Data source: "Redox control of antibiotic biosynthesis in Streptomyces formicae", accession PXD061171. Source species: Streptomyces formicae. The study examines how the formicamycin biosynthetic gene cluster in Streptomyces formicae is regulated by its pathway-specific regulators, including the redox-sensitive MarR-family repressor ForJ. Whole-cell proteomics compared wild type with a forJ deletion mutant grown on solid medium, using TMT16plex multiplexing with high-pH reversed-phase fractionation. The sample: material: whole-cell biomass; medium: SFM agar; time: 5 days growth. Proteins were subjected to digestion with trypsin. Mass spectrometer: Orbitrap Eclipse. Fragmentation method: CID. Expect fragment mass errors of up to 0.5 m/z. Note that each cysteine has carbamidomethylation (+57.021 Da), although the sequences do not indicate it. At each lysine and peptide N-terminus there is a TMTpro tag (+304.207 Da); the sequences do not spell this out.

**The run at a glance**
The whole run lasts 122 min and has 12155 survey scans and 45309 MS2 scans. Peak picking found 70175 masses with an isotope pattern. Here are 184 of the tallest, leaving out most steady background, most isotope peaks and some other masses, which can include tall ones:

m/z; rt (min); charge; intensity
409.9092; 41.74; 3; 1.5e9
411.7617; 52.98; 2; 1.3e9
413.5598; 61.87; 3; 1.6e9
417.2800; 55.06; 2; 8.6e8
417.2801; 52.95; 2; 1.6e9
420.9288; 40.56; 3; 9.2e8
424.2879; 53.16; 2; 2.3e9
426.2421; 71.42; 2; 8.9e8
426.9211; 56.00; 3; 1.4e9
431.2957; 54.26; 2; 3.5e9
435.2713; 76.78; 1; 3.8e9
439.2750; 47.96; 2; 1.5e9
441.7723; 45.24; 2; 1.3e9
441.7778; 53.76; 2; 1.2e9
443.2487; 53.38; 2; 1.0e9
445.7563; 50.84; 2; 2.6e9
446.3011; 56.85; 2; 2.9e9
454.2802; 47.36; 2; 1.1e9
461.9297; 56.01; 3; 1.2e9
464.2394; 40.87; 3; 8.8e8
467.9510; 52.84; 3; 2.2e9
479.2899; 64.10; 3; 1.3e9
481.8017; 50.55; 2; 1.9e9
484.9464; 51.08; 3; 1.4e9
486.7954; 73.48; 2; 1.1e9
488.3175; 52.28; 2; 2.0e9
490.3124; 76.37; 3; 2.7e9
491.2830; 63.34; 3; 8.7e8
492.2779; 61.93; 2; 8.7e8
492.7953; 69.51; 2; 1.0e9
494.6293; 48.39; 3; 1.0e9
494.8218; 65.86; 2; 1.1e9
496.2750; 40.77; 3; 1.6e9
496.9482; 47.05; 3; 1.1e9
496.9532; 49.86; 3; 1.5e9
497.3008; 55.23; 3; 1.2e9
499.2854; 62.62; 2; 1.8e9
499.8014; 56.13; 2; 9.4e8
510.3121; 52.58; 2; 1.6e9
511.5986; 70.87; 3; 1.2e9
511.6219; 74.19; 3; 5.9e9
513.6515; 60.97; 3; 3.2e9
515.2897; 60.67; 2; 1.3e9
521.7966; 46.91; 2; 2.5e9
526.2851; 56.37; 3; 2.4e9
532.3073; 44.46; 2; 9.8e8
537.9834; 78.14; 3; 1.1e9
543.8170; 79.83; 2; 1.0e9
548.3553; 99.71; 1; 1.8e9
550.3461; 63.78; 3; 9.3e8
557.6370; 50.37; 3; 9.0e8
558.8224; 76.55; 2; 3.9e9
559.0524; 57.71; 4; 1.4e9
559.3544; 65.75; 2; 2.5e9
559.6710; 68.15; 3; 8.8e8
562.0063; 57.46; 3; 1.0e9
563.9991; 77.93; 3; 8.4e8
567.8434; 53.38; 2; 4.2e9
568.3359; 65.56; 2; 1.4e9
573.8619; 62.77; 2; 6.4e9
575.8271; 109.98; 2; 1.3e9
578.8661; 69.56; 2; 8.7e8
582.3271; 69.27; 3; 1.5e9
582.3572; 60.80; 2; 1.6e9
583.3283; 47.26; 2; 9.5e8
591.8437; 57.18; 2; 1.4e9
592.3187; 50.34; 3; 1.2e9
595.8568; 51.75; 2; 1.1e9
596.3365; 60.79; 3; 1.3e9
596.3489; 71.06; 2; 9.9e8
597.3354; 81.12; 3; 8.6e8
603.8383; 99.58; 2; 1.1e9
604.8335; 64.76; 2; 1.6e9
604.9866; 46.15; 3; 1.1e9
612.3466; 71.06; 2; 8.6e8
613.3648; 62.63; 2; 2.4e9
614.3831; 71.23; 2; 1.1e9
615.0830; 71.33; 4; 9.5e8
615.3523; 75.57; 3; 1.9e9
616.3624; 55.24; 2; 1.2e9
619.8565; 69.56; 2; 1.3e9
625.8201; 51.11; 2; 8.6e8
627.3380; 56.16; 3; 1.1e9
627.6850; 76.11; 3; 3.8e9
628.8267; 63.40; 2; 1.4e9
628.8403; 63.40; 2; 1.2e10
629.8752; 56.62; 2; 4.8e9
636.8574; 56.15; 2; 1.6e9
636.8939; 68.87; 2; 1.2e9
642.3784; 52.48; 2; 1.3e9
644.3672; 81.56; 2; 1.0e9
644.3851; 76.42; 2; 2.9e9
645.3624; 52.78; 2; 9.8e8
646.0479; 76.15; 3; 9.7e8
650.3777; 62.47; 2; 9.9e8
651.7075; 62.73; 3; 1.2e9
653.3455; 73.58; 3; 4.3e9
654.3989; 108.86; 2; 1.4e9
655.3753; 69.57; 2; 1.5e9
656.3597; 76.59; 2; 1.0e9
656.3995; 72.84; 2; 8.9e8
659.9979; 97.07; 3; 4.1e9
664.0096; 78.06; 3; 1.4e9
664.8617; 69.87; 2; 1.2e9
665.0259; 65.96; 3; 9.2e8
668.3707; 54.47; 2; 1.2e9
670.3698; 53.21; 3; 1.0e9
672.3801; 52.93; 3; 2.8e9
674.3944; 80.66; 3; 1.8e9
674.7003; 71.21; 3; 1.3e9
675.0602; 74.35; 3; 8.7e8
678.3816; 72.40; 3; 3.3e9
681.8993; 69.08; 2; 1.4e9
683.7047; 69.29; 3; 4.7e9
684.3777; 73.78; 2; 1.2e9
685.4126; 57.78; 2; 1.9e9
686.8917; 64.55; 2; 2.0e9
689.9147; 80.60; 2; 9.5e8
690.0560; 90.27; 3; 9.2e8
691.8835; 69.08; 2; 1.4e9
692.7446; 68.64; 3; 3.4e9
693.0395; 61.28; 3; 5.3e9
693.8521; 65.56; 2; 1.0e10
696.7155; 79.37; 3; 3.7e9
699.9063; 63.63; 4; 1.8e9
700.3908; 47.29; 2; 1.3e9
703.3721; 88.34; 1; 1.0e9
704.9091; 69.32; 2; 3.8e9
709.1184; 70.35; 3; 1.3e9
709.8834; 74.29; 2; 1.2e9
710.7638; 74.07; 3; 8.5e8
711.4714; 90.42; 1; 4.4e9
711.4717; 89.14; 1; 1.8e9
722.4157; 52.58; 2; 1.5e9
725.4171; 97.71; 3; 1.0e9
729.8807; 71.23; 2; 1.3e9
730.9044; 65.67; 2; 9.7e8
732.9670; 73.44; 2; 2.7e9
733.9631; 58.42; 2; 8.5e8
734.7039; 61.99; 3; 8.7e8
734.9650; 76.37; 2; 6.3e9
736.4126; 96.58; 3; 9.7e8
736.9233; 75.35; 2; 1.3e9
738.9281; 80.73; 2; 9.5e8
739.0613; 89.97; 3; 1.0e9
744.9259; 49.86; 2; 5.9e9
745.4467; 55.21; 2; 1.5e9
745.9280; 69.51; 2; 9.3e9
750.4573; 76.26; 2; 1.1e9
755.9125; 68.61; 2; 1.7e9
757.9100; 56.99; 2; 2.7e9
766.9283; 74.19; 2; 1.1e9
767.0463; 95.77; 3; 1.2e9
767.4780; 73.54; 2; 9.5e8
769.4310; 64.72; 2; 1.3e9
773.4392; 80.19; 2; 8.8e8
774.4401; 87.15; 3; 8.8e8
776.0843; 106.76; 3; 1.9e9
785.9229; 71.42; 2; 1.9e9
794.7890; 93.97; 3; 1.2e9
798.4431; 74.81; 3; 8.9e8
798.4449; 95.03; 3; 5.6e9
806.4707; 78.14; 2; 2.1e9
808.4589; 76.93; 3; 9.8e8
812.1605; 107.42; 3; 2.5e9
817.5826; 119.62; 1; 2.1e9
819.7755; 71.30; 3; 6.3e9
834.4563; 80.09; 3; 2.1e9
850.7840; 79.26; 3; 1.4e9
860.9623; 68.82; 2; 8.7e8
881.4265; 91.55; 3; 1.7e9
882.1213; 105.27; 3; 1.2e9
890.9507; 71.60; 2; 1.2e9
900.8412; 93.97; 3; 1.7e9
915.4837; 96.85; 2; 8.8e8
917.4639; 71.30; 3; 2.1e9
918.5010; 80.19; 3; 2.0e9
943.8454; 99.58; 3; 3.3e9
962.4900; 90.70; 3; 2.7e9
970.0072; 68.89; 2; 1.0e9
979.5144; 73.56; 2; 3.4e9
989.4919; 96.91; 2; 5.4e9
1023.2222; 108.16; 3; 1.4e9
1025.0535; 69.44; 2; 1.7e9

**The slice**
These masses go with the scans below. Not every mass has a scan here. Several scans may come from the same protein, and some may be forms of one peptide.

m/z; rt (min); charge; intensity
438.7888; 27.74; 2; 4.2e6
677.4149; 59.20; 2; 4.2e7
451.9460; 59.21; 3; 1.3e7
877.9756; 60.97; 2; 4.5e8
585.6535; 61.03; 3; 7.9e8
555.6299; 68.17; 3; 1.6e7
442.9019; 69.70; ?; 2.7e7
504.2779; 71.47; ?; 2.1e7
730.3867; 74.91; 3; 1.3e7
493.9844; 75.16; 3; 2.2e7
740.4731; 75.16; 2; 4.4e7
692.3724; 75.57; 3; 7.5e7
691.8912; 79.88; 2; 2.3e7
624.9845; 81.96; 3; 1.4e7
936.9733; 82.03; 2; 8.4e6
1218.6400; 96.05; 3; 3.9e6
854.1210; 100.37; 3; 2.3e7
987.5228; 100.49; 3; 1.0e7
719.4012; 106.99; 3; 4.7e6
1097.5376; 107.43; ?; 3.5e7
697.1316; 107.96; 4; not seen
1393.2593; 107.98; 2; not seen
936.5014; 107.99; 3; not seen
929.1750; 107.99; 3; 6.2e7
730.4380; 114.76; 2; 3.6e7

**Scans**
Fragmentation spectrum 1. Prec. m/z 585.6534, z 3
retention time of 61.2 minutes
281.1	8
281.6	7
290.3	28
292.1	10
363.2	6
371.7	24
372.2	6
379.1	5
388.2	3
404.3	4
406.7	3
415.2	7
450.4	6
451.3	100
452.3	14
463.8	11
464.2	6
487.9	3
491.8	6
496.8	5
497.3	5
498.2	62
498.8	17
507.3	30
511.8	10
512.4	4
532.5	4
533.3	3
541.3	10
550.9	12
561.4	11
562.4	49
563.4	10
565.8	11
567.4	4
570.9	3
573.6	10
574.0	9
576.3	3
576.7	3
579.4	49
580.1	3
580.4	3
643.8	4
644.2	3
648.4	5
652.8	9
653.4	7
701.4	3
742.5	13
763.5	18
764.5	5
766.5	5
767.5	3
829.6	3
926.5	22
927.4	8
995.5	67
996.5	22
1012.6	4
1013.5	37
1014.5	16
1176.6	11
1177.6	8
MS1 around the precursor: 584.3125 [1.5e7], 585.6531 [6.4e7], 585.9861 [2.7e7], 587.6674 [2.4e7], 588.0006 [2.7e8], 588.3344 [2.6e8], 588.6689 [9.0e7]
Matched peaks:
451.3 y1
995.5 b6-H2O
498.2 b6-H2O^2
579.4 y2
562.4 y2-NH3
1013.5 b6
507.3 a2 or b6^2
290.3 y2^2
371.7 y3^2
996.5 b6-H2O isotope
926.5 b5
763.5 b4
1014.5 b6 isotope
452.3 y1 isotope
742.5 y3
463.8 b5^2
561.4 y2-H2O
1176.6 b7
563.4 y2-NH3 isotope
652.8 b8^2
1177.6 b7 isotope
927.4 b5 isotope
415.2 y4^2
648.4 b3
764.5 b4 isotope
496.8 y5^2
829.6 y4
What it could be:
  ETLDYSYQK: confident, 99%
Source protein: PspA/IM30 family protein (KY5_2152c, A0A291Q5U6)

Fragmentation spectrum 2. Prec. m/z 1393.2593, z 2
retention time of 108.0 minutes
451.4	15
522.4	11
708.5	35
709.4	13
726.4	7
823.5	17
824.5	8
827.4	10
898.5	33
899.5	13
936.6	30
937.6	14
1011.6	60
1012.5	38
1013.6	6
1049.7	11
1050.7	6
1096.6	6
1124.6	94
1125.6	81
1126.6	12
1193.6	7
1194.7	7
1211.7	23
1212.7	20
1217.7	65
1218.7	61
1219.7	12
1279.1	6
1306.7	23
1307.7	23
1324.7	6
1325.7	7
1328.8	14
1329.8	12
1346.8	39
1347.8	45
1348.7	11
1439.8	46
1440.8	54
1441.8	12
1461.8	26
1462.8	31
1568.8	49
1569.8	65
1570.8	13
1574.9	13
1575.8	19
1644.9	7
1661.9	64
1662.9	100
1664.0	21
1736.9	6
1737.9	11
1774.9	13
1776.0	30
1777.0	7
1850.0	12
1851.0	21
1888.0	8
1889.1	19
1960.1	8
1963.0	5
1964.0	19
Matched peaks:
1124.6 b7
1125.6 b7 isotope
1217.7 y8
1661.9 y12
1218.7 y8 isotope
1011.6 b6
1568.8 b11
1439.8 b10
1346.8 y9
1012.5 b6 isotope
708.5 y3
898.5 b5
936.6 y5
1461.8 y10
1307.7 b9-NH3
1211.7 b8
1306.7 b9-H2O
1212.7 b8 isotope
823.5 y4
451.4 y1
1328.8 y9-H2O
937.6 y5 isotope
1574.9 y11
899.5 b5 isotope
1774.9 y13
1850.0 b14
1049.7 y6
522.4 y2
827.4 b4
824.5 y4 isotope
1888.0 y14
1644.9 y12-NH3
1193.6 b8-H2O
726.4 b3
1050.7 y6 isotope
1324.7 b9
1736.9 b13
1096.6 a7
1963.0 b15
What it could be:
  NFCTALISLDEPAILDWAK: confident, 99%
Source protein: Long-chain-fatty-acid--CoA ligase (KY5_2677c, A0A291Q882)

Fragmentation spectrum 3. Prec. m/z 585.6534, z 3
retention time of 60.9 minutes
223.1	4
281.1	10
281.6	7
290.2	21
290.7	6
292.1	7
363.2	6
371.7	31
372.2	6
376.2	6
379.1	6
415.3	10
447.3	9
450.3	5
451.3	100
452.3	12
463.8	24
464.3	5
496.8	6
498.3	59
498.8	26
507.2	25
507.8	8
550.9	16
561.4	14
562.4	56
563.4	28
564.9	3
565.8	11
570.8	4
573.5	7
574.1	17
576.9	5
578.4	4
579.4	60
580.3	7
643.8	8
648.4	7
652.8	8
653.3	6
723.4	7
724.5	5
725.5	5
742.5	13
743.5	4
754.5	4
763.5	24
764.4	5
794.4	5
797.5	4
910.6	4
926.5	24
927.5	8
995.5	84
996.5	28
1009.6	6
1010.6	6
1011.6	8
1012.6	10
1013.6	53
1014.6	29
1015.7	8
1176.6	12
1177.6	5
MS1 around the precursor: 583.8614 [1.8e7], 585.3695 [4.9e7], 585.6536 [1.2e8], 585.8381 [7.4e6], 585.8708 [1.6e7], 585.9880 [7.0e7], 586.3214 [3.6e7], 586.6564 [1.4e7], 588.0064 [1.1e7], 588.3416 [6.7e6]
The same precursor as scan 1 and at about the same time. The peaks in common include that scan's b7, y1, y2, y2^2, y3, y3^2, y4^2 and y5^2.
Matched peaks:
451.3 y1
995.5 b6-H2O
579.4 y2
498.3 b6-H2O^2
562.4 y2-NH3
1013.6 b6
371.7 y3^2
1014.6 b6 isotope
996.5 b6-H2O isotope
507.2 b6^2 or a2
763.5 b4
463.8 b5^2
926.5 b5
290.2 y2^2
561.4 y2-H2O
742.5 y3
1176.6 b7
452.3 y1 isotope
415.3 y4^2
927.5 b5 isotope
643.8 b8-H2O^2
648.4 b3
580.3 y2 isotope
496.8 y5^2
764.4 b4 isotope
1177.6 b7 isotope
743.5 y3 isotope
What it could be:
  ETLDYSYQK: confident, 99%
Source protein: PspA/IM30 family protein (KY5_2152c, A0A291Q5U6)

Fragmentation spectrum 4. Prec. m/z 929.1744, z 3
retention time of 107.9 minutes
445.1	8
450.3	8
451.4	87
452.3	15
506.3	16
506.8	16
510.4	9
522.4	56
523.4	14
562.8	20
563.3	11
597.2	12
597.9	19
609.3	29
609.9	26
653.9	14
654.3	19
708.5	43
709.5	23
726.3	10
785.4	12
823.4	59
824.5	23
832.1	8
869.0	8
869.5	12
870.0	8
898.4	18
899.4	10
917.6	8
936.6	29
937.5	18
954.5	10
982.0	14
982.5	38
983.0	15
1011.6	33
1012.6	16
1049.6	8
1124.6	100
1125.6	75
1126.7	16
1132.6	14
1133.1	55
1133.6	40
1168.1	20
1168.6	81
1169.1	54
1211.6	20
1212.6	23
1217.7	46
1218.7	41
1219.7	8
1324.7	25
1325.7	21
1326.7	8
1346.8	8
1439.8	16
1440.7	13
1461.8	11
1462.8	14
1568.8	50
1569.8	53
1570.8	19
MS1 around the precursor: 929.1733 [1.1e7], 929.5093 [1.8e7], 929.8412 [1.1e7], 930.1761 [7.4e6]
The same neutral mass as scan 2, at another charge and at about the same time. Recurring here: that scan's y2, y3, y4, y5, y6, y8, y9 and y10.
Matched peaks:
1124.6 b7
451.4 y1
1168.6 b18^2
1125.6 b7 isotope
823.4 y4
522.4 y2
1133.1 b17^2
1569.8 b11 isotope
1568.8 b11
1217.7 y8
708.5 y3
1218.7 y8 isotope
982.5 b15^2
1011.6 b6
936.6 y5
1324.7 b9
824.5 y4 isotope
709.5 y3 isotope
1325.7 b9 isotope
1211.6 b8
898.4 b5
937.5 y5 isotope
1012.6 b6 isotope
1439.8 b10
452.3 y1 isotope
523.4 y2 isotope
653.9 b9-H2O^2
1440.7 b10 isotope
785.4 b11^2
1461.8 y10
726.3 b3
899.4 b5 isotope
869.0 b13^2
1346.8 y9
1049.6 y6
What it could be:
  NFCTALISLDEPAILDWAK: confident, 99%
Source protein: Long-chain-fatty-acid--CoA ligase (KY5_2677c, A0A291Q882)

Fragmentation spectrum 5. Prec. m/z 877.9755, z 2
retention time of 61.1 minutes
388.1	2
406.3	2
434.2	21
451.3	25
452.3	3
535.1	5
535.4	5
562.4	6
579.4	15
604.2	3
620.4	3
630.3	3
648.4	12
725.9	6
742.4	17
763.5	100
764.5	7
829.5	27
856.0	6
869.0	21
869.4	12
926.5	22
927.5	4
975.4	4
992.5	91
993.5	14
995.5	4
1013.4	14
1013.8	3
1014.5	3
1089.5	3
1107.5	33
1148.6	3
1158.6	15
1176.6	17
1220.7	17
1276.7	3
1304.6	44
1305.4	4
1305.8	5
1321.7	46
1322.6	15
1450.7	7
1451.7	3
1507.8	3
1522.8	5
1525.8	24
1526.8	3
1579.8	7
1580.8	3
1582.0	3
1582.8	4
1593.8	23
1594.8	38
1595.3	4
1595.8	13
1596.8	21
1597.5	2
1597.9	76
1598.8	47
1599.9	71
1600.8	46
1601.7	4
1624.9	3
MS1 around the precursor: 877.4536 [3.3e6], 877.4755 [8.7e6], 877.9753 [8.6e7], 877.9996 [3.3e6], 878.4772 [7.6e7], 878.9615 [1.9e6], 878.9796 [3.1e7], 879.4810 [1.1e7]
The same neutral mass as scan 1, at another charge and at about the same time. Recurring here: that scan's b4, b5, b6, b7, y1, y2, y3 and y4.
Matched peaks:
763.5 b4
992.5 y5
1321.7 y8
1304.6 b8
1107.5 y6
829.5 y4
451.3 y1
926.5 b5
869.0 prec-H2O^2
434.2 b1
1176.6 b7
742.4 y3
1220.7 y7
579.4 y2
1322.6 y8 isotope
1158.6 b7-H2O
993.5 y5 isotope
1013.4 b6
648.4 b3
764.5 b4 isotope
562.4 y2-NH3
535.4 b2
995.5 b6-H2O
927.5 b5 isotope
1305.4 b8 isotope
975.4 y5-NH3
1276.7 a8
620.4 a3
1148.6 a7
452.3 y1 isotope
630.3 b3-H2O
1089.5 y6-H2O
What it could be:
  ETLDYSYQK: confident, 99%
Source protein: PspA/IM30 family protein (KY5_2152c, A0A291Q5U6)

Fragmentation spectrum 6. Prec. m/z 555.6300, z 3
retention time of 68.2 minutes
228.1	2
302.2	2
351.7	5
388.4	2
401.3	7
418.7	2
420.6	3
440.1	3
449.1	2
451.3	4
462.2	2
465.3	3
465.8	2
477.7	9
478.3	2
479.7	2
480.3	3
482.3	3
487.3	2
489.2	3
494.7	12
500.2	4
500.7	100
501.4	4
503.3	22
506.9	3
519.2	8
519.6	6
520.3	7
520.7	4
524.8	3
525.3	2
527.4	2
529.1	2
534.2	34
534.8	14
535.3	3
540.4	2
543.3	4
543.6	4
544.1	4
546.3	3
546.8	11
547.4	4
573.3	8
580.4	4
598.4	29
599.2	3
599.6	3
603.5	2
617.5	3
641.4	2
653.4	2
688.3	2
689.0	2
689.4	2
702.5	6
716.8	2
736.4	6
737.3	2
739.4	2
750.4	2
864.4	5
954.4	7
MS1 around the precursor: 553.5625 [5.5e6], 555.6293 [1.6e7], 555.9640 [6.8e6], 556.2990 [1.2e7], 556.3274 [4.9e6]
Matched peaks: none made
What it could be: unassigned

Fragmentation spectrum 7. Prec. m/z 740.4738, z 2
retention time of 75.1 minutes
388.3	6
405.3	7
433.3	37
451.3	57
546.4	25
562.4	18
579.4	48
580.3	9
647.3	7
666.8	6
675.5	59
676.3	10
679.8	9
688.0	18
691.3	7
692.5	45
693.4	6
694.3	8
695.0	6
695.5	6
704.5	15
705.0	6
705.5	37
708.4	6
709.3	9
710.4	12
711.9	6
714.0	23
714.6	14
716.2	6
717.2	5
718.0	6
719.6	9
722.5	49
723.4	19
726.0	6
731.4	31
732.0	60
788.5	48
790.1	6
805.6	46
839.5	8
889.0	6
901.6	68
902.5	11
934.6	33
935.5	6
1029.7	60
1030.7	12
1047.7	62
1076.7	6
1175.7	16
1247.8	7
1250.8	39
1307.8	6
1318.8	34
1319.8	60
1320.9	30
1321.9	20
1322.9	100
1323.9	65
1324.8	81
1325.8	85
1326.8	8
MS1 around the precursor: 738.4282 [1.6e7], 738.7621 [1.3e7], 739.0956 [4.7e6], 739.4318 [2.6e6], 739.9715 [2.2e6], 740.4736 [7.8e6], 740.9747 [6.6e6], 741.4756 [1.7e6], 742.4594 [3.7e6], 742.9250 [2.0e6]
Matched peaks:
901.6 b5
1047.7 y6
1029.7 b6
675.5 b3
451.3 y1
579.4 y2
788.5 b4
805.6 y4
692.5 y3
433.3 b1
934.6 y5
731.4 prec-H2O^2
546.4 b2
562.4 y2-NH3
902.5 b5 isotope
676.3 b3 isotope
580.3 y2 isotope
647.3 a3
405.3 a1
693.4 y3 isotope
935.5 y5 isotope
What it could be:
  QLELLQK: confident, 99%
Source protein: PspA/IM30 family protein (KY5_2152c, A0A291Q5U6)

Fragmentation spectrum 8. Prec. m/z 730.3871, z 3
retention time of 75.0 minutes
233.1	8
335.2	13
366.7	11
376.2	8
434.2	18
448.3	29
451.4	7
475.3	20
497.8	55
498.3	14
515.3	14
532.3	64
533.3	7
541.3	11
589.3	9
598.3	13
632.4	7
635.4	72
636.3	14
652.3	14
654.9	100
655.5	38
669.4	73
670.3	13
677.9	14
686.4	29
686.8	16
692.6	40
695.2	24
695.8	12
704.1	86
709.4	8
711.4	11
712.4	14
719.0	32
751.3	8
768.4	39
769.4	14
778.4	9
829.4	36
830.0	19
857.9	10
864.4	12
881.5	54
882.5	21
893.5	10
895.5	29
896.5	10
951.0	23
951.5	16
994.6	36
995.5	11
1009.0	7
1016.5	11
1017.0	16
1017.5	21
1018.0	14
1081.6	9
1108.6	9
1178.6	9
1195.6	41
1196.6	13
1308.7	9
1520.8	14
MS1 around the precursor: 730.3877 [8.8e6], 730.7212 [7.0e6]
Matched peaks:
654.9 b9^2
669.4 y6
635.4 b3
532.3 y5
497.8 y9^2
881.5 y8
1195.6 y11 or b8
768.4 y7
994.6 y9 or b6
829.4 b12^2
448.3 b5^2
895.5 b5
951.0 b15^2
882.5 y8 isotope
475.3 y4
636.3 b3 isotope
769.4 y7 isotope
1520.8 b11
515.3 y5-NH3
652.3 y6-NH3
598.3 y11^2 or b8^2
670.3 y6 isotope
335.2 y6^2
864.4 y8-NH3
711.4 b10^2
541.3 b7^2
857.9 y15^2 or b13^2
896.5 b5 isotope
893.5 b14^2
589.3 b8-H2O^2 or y11-H2O^2
1308.7 b9
1108.6 y10
1178.6 y11-NH3 or b8-NH3
778.4 y14^2
1081.6 b7
376.2 b1
751.3 y7-NH3
533.3 y5 isotope
What it could be:
  AVCPYVSNILVHGADRN: confident, 99%
Source protein: Long-chain-fatty-acid--CoA ligase (KY5_2677c, A0A291Q882)

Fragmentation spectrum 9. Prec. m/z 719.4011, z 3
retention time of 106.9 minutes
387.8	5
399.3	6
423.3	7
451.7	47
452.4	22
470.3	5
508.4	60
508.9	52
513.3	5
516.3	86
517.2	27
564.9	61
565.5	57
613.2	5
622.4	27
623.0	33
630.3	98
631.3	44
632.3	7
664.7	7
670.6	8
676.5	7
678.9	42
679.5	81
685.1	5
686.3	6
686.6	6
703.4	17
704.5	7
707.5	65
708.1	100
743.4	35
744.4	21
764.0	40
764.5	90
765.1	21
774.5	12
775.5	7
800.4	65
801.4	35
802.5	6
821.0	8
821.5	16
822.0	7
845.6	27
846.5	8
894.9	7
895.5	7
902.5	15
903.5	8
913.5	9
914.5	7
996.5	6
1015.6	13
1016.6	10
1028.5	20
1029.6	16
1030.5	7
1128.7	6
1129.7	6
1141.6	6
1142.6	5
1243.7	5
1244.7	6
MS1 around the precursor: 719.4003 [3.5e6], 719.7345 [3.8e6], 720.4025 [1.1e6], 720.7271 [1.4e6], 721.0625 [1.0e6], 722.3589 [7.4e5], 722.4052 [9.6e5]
Matched peaks:
630.3 y5
516.3 y4
800.4 y7
707.5 b12^2
564.9 b9^2
631.3 y5 isotope
678.9 b11^2
764.0 b13^2
743.4 y6
801.4 y7 isotope
622.4 b10^2
517.2 y4 isotope
845.6 b6
744.4 y6 isotope
1028.5 y9
703.4 b4
1029.6 y9 isotope
902.5 b7
1015.6 b8
774.5 b5
1016.6 b8 isotope
913.5 y8
903.5 b7 isotope
821.0 b14^2
846.5 b6 isotope
704.5 b4 isotope
895.5 y8-H2O
775.5 b5 isotope
1128.7 b9
1141.6 y10
1129.7 b9 isotope
1142.6 y10 isotope
1243.7 b10
What it could be:
  VDAIAAGLIDLGLNPEDR: confident, 99%
Source protein: Long-chain-fatty-acid--CoA ligase (KY5_2677c, A0A291Q882)

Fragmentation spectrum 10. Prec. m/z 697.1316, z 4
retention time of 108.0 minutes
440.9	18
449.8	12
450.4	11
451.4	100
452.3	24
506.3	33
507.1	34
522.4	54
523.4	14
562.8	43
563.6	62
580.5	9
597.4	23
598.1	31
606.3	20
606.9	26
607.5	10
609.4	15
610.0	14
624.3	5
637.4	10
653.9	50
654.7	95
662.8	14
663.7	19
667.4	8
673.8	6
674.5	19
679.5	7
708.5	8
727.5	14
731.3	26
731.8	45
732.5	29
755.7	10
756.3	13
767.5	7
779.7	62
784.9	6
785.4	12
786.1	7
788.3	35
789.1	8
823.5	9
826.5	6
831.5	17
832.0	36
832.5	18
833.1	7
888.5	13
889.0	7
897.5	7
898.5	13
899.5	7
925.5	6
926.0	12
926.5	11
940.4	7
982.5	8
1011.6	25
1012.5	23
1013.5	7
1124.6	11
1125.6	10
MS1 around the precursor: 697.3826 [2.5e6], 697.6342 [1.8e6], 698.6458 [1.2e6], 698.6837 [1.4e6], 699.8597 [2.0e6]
The same neutral mass as scan 4, in a different charge state and at about the same time. Shared peaks include scan 4's b5, b6, b7, b11^2, y1, y2 and y4.
Matched peaks:
451.4 y1
522.4 y2
653.9 b9-H2O^2
731.8 y10^2
788.3 y11^2
1011.6 b6
452.3 y1 isotope
831.5 y12^2
609.4 y8^2
662.8 b9^2
523.4 y2 isotope
898.5 b5
888.5 y13^2
1124.6 b7
823.5 y4
899.5 b5 isotope
784.9 b11^2
925.5 b14^2
What it could be:
  NFCTALISLDEPAILDWAK: confident, 99%
Source protein: Long-chain-fatty-acid--CoA ligase (KY5_2677c, A0A291Q882)

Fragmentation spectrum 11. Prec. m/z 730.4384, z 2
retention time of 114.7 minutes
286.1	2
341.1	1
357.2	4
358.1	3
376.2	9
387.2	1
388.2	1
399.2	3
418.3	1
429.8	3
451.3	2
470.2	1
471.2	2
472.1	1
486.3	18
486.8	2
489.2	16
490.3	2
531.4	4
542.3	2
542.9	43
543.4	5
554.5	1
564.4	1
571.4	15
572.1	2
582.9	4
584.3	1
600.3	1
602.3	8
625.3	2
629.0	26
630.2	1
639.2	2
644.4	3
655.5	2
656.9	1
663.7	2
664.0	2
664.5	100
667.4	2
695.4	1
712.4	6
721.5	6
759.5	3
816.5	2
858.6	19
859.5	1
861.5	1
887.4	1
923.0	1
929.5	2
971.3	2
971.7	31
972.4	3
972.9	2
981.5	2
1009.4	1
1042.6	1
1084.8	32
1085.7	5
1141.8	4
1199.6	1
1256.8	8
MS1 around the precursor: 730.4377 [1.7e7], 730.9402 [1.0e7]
Matched peaks:
1084.8 b7
971.7 b6
858.6 b5
489.2 y5
376.2 y4
1256.8 b9
602.3 y6
721.5 prec-H2O^2
1085.7 b7 isotope
1141.8 b8
531.4 b2
644.4 b3
759.5 b4
929.5 y9
490.3 y5 isotope
859.5 b5 isotope
What it could be:
  LILDVLLGDAN: confident, 99%
Source protein: Glucose-6-phosphate 1-dehydrogenase (zwf, A0A291Q587)

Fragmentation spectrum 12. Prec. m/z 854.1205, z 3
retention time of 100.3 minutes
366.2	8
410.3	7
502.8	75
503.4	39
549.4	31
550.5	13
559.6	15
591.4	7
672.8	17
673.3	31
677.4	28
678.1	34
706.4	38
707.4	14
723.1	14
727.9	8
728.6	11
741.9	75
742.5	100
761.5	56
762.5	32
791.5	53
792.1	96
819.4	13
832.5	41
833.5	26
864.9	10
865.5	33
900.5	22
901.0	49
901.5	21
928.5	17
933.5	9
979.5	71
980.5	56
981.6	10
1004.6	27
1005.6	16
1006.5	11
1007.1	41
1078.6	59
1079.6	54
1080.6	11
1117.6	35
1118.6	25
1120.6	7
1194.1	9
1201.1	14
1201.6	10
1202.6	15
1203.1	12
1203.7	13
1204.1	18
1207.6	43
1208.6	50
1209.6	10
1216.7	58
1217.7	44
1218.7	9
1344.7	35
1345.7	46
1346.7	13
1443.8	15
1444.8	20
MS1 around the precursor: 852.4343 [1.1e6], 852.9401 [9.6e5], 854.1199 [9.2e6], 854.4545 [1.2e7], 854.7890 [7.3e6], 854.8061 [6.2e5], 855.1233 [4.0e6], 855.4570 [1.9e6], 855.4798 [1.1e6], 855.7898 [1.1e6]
Matched peaks:
741.9 b11^2
979.5 y8
1078.6 y9
1216.7 b9
761.5 y6
980.5 y8 isotope
791.5 b12^2
1217.7 b9 isotope
1207.6 y10
832.5 y7
706.4 b4
1344.7 y11
1117.6 b8
762.5 y6 isotope
673.3 y11^2
549.4 y4
677.4 b10^2
1004.6 b7
833.5 y7 isotope
1118.6 b8 isotope
900.5 b14^2
1005.6 b7 isotope
559.6 b8^2
1443.8 y12
707.4 b4 isotope
819.4 b5
550.5 y4 isotope
864.9 b13^2
933.5 b6
1120.6 b18^2
591.4 b3
410.3 b5^2
What it could be:
  SAQDLNAIVHEVFAPDQVFR: confident, 99%
Source protein: Glucose-6-phosphate 1-dehydrogenase (zwf, A0A291Q587)

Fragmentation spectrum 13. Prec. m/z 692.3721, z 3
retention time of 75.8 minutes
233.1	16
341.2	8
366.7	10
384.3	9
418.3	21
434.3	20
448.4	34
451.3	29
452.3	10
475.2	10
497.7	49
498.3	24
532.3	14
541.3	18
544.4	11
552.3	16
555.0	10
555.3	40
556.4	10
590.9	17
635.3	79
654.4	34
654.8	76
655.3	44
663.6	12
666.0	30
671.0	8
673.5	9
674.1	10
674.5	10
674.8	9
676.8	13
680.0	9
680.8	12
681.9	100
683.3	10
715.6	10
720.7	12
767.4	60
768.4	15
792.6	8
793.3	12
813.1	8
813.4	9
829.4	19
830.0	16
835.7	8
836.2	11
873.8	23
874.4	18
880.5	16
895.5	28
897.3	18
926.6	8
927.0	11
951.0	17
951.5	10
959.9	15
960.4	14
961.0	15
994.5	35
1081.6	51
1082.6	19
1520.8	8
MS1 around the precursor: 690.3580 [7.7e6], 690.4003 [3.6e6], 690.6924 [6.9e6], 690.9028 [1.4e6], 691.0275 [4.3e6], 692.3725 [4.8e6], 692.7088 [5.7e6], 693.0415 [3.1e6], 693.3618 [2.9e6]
Compared with scan 8, the neutral mass is about 114.05 Da lighter. The peaks in common include that scan's b3, b5, b5^2, b9^2, b11, b12^2 and b15^2. Shifted by that mass: that scan's y5 to 418.3 (y4 here), y6 to 555.3 (y5 here), y7 to 654.4 (y6 here), y8 to 767.4 (y7 here).
Matched peaks:
635.3 b3
654.8 b9^2
767.4 y7
1081.6 y10 or b7
497.7 y9^2
555.3 y5
994.5 y9 or b6
448.4 b5^2
654.4 y6
895.5 b5
418.3 y4
829.4 b12^2
541.3 y10^2
590.9 y11^2
951.0 b15^2
880.5 y8
768.4 y7 isotope
475.2 b2
556.4 y5 isotope
384.3 y7^2
1520.8 b11
What it could be:
  AVCPYVSNILVHGADR: confident, 99%
Source protein: Long-chain-fatty-acid--CoA ligase (KY5_2677c, A0A291Q882)

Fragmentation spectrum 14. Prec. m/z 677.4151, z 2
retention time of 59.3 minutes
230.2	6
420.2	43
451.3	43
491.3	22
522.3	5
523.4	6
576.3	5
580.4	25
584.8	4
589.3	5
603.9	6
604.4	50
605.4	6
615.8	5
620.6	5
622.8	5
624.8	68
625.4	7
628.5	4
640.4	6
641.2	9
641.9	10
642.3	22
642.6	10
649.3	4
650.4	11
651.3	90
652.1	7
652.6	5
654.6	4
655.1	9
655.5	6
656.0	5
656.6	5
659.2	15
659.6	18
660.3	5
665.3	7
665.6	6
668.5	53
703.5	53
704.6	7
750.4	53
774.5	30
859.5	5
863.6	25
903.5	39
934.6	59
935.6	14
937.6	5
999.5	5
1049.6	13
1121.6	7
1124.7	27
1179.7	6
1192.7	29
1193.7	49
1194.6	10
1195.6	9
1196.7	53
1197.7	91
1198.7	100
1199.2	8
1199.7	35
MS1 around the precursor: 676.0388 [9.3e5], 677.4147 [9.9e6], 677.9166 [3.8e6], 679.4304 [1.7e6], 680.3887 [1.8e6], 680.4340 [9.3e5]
Matched peaks:
651.3 y3
934.6 y6
750.4 y4
703.5 b4
668.5 prec-H2O^2
604.4 b3
420.2 b1
451.3 y1
903.5 b6
774.5 b5
580.4 y2
863.6 y5
491.3 b2
935.6 y6 isotope
704.6 b4 isotope
605.4 b3 isotope
What it could be:
  DALVAEK: confident, 99%
Source protein: Glucose-6-phosphate 1-dehydrogenase (zwf, A0A291Q587)

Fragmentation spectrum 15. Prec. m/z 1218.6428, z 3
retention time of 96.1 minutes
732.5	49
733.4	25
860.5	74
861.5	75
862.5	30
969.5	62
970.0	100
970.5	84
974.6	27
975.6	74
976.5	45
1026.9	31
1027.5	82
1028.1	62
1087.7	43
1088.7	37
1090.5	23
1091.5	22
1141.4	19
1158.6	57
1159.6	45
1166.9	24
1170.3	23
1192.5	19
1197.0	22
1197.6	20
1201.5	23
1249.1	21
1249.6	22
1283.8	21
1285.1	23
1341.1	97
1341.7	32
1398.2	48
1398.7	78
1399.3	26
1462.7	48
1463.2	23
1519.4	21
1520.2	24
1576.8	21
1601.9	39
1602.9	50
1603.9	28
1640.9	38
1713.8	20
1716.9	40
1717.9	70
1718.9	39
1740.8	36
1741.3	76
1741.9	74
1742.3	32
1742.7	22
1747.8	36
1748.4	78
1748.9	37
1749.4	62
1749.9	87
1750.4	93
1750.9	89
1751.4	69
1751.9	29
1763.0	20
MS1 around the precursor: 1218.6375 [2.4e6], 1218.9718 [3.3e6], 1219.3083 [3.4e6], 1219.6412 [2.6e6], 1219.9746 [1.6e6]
Matched peaks:
970.0 y15^2
1341.1 y23^2
1027.5 y16^2
861.5 b6
860.5 y7
975.6 y8
1158.6 b9
732.5 b5
1398.2 b23^2
976.5 y8 isotope
1159.6 b9 isotope
1087.7 b8
1716.9 b15
1601.9 b14
1088.7 b8 isotope
1740.8 b29^2
862.5 b6 isotope
974.6 b7
733.4 b5 isotope
1090.5 y9
1576.8 y11-NH3
1519.4 y26^2
1249.1 y21^2
1141.4 y18^2
What it could be:
  AGAIDELLASGALDDSSGLAKDDIQSELDR: fairly confident, 90%
Source protein: PspA/IM30 family protein (KY5_2152c, A0A291Q5U6)

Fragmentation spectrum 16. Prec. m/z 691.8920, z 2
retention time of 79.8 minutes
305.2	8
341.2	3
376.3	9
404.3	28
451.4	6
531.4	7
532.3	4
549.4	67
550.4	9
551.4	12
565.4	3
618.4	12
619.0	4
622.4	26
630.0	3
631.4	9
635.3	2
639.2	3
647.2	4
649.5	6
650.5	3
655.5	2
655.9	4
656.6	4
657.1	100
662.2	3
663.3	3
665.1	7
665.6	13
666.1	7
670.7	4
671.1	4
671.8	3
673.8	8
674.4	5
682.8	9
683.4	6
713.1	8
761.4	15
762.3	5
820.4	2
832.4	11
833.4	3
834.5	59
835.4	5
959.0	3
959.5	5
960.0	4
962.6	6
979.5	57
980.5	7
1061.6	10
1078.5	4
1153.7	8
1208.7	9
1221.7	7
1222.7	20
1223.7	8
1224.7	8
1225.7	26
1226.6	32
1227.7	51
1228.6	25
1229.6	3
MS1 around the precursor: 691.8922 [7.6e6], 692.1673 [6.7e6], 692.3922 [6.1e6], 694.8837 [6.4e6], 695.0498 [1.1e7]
Against scan 12, this peptide measures about 1177.57 Da lighter. The peaks in common include scan 12's y4, y6, y7 and y8.
Matched peaks:
549.4 y4
834.5 b5
979.5 y8
404.3 b1
622.4 b3
761.4 y6
551.4 b2
832.4 y7
1061.6 b7
1208.7 b8
550.4 y4 isotope
376.3 a1
682.8 prec-H2O^2
305.2 y2-NH3
531.4 y4-H2O
980.5 y8 isotope
962.6 b6
835.4 b5 isotope
762.3 y6 isotope
833.4 y7 isotope
What it could be:
  VFAPDQVFR: confident, 99%
Source protein: Glucose-6-phosphate 1-dehydrogenase (zwf, A0A291Q587)

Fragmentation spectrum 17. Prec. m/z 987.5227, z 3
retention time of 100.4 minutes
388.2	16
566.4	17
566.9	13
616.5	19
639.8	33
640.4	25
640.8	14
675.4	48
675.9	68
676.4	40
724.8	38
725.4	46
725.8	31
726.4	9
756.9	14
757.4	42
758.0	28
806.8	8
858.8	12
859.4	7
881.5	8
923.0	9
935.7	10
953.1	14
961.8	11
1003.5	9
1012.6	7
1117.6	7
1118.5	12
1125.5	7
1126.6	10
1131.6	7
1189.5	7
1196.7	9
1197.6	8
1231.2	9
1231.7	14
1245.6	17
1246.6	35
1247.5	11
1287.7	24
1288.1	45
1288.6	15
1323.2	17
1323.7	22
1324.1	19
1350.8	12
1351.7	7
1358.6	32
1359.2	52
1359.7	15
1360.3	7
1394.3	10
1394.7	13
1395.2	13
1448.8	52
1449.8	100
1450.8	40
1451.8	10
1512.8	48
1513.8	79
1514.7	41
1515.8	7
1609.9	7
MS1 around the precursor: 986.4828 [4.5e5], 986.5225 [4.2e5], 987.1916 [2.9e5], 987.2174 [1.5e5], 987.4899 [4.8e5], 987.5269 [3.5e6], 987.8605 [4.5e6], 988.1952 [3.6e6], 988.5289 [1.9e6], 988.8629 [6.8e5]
Matched peaks:
1448.8 b11
1512.8 y16
1358.6 b25^2
1287.7 b23^2
616.5 b3
566.4 b8^2
1245.6 y13
388.2 y4
756.9 y16^2
858.8 b14^2
806.8 y17^2
1131.6 b8
1117.6 y11
What it could be:
  TPITGDELFAVPVAGADATEEAIAAAR: fairly confident, 90%
Source protein: aldehyde dehydrogenase (NAD(+)) (KY5_7872c, A0A291QM19)

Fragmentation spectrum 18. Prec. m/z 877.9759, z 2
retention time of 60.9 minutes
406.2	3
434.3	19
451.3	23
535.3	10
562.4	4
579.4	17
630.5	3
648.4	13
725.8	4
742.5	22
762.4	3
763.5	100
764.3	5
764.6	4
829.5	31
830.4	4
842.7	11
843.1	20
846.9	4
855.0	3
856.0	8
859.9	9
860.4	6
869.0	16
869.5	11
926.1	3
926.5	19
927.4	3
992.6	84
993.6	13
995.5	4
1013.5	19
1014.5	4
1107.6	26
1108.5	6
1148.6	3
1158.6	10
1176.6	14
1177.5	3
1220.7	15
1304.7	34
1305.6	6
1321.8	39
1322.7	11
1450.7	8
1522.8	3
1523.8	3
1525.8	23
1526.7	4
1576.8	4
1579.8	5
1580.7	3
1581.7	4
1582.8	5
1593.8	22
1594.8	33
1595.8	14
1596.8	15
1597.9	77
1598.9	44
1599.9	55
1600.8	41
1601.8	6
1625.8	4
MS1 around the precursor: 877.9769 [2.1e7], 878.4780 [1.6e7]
Same precursor as scan 5 and at about the same time. The peaks in common include that scan's y1, y2, y3, y4, y5, y6, y7 and y8.
Matched peaks:
763.5 b4
992.6 y5
1321.8 y8
1304.7 b8
829.5 y4
1107.6 y6
451.3 y1
742.5 y3
926.5 b5
434.3 b1
1013.5 b6
579.4 y2
869.0 prec-H2O^2
1220.7 y7
1176.6 b7
648.4 b3
993.6 y5 isotope
1322.7 y8 isotope
535.3 b2
1158.6 b7-H2O
1108.5 y6 isotope
1305.6 b8 isotope
764.3 b4 isotope
562.4 y2-NH3
830.4 y4 isotope
995.5 b6-H2O
1014.5 b6 isotope
1177.5 b7 isotope
927.4 b5 isotope
630.5 b3-H2O
1148.6 a7
406.2 a1
What it could be:
  ETLDYSYQK: confident, 99%
Source protein: PspA/IM30 family protein (KY5_2152c, A0A291Q5U6)

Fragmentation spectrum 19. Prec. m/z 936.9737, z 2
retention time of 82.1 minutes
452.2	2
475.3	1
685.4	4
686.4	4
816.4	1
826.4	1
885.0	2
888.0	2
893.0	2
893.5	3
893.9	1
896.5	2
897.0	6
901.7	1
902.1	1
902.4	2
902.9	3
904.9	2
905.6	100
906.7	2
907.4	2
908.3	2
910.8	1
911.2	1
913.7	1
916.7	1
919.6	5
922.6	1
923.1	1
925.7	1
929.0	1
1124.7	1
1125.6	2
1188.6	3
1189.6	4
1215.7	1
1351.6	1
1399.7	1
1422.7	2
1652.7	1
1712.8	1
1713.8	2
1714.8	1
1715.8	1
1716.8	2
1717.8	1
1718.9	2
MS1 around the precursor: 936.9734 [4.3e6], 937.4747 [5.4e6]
Matched peaks:
685.4 y5
1188.6 b7
What it could be:
  FANQM(+15.99)FEPIWNR: fairly confident, 90%
Source protein: Glucose-6-phosphate 1-dehydrogenase (zwf, A0A291Q587)

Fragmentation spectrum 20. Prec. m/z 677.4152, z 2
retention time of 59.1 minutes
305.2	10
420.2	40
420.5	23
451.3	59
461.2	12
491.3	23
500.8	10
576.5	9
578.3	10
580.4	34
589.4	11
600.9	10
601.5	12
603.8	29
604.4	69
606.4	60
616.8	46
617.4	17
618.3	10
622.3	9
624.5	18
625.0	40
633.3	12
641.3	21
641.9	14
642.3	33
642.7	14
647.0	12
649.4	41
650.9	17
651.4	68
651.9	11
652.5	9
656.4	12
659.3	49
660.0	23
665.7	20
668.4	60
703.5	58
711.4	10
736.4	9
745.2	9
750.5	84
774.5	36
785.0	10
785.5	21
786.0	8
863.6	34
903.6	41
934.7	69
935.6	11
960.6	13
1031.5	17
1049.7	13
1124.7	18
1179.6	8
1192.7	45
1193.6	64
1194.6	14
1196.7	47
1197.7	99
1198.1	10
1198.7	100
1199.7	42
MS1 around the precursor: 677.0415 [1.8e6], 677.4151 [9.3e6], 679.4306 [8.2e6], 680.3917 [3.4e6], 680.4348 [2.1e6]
Same precursor as scan 14 and at about the same time. Recurring here: that scan's b5, b6, y1, y2, y3, y4, y5 and y6.
Matched peaks:
750.5 y4
604.4 b3
934.7 y6
651.4 y3
668.4 prec-H2O^2
451.3 y1
703.5 b4
903.6 b6
420.2 b1
774.5 b5
580.4 y2
863.6 y5
491.3 b2
935.6 y6 isotope
576.5 a3
What it could be:
  DALVAEK: confident, 99%
Source protein: Glucose-6-phosphate 1-dehydrogenase (zwf, A0A291Q587)

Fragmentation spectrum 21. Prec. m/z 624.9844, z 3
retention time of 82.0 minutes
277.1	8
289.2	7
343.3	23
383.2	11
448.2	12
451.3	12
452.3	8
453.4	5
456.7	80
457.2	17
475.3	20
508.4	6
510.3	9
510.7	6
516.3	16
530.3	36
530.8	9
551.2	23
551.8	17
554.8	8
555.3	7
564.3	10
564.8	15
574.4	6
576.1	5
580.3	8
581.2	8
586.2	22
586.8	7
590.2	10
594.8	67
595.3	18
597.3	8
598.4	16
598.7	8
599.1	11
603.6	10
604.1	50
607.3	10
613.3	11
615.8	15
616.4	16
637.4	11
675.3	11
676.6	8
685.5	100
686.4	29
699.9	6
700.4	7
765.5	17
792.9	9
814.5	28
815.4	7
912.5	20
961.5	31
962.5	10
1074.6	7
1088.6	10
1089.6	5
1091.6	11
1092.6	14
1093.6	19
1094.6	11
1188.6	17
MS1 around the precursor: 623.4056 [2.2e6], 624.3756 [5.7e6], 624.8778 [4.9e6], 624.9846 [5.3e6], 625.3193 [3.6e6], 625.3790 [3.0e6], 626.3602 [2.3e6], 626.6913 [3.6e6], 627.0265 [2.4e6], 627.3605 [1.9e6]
Matched peaks:
685.5 y5
456.7 b5^2
594.8 b7^2
530.3 b6^2
961.5 y7
686.4 y5 isotope
814.5 y6
343.3 y5^2
912.5 b5
475.3 y3
765.5 b4
1188.6 b7
637.4 b3
962.5 y7 isotope
792.9 b10^2
554.8 y8^2
815.4 y6 isotope
289.2 y2
699.9 b9^2
What it could be:
  FANQM(+15.99)FEPIWNR: confident, 99%
Source protein: Glucose-6-phosphate 1-dehydrogenase (zwf, A0A291Q587)

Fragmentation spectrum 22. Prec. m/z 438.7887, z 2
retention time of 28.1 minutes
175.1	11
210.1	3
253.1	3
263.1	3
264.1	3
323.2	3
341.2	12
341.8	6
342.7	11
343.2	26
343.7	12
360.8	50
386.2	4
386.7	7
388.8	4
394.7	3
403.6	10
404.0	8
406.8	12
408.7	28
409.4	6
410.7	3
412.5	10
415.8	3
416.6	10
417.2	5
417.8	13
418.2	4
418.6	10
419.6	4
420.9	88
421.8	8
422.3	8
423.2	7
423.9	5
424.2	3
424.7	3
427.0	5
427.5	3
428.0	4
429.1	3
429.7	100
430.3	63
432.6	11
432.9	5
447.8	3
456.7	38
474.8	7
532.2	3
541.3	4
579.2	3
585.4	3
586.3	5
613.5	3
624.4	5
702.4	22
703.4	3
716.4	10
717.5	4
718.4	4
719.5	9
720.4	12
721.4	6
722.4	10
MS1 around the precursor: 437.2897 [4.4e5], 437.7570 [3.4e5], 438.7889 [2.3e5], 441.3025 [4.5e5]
Matched peaks: none made
What it could be: unknown

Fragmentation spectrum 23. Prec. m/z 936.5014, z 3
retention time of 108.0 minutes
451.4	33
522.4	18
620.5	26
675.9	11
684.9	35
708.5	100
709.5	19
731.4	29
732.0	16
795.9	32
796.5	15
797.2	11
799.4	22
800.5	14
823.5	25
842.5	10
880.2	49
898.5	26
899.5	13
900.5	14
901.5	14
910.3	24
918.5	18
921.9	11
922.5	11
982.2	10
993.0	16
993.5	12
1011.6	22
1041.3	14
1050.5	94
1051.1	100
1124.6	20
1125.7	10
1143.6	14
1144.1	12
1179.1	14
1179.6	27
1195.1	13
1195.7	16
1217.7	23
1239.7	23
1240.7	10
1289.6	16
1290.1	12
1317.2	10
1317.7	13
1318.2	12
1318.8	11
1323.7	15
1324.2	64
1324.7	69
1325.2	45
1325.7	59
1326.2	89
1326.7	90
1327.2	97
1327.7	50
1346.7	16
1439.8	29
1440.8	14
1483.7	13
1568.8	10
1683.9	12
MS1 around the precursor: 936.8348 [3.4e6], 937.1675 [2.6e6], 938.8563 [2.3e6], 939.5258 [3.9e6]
Matched peaks: none made
What it could be: no reliable match

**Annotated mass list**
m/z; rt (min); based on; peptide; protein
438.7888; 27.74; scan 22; unknown; -
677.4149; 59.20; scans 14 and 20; DALVAEK; zwf
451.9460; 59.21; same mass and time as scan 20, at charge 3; DALVAEK; zwf
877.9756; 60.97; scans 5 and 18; ETLDYSYQK; PspA/IM30 family protein (A0A291Q5U6)
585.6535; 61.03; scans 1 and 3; ETLDYSYQK; PspA/IM30 family protein (A0A291Q5U6)
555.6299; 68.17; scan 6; unknown; -
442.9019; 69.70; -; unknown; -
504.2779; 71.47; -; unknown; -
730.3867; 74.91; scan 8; AVCPYVSNILVHGADRN; Long-chain-fatty-acid--CoA ligase (A0A291Q882)
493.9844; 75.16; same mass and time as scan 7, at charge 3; QLELLQK; PspA/IM30 family protein (A0A291Q5U6)
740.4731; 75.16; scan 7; QLELLQK; PspA/IM30 family protein (A0A291Q5U6)
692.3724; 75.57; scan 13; AVCPYVSNILVHGADR; Long-chain-fatty-acid--CoA ligase (A0A291Q882)
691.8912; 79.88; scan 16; VFAPDQVFR; zwf
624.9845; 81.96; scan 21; FANQM(+15.99)FEPIWNR; zwf
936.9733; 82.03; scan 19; FANQM(+15.99)FEPIWNR; zwf
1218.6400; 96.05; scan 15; AGAIDELLASGALDDSSGLAKDDIQSELDR; PspA/IM30 family protein (A0A291Q5U6)
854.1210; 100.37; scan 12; SAQDLNAIVHEVFAPDQVFR; zwf
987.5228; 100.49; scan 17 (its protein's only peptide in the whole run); TPITGDELFAVPVAGADATEEAIAAAR; aldehyde dehydrogenase (NAD(+)) (A0A291QM19) (rests on one peptide)
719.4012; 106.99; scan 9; VDAIAAGLIDLGLNPEDR; Long-chain-fatty-acid--CoA ligase (A0A291Q882)
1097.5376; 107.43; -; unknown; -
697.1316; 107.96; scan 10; NFCTALISLDEPAILDWAK; Long-chain-fatty-acid--CoA ligase (A0A291Q882)
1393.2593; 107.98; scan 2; NFCTALISLDEPAILDWAK; Long-chain-fatty-acid--CoA ligase (A0A291Q882)
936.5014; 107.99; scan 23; unknown; -
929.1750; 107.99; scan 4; NFCTALISLDEPAILDWAK; Long-chain-fatty-acid--CoA ligase (A0A291Q882)
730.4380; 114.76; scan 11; LILDVLLGDAN; zwf

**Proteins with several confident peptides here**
- Scans 1, 3, 5, 7, 15 and 18: 3 peptides of PspA/IM30 family protein (KY5_2152c, A0A291Q5U6). These scans cover residues 24-39 and 181-210 of its 260 residues.
- Scans 2, 4, 8, 9, 10 and 13: 4 peptides of Long-chain-fatty-acid--CoA ligase (KY5_2677c, A0A291Q882). These scans cover residues 59-76 and 510-544 of its 629 residues.
- Scans 11, 12, 14, 16, 19, 20 and 21: 5 peptides of Glucose-6-phosphate 1-dehydrogenase (zwf, A0A291Q587). These scans cover residues 139-158, 176-187, 242-248 and 404-414 of its 469 residues.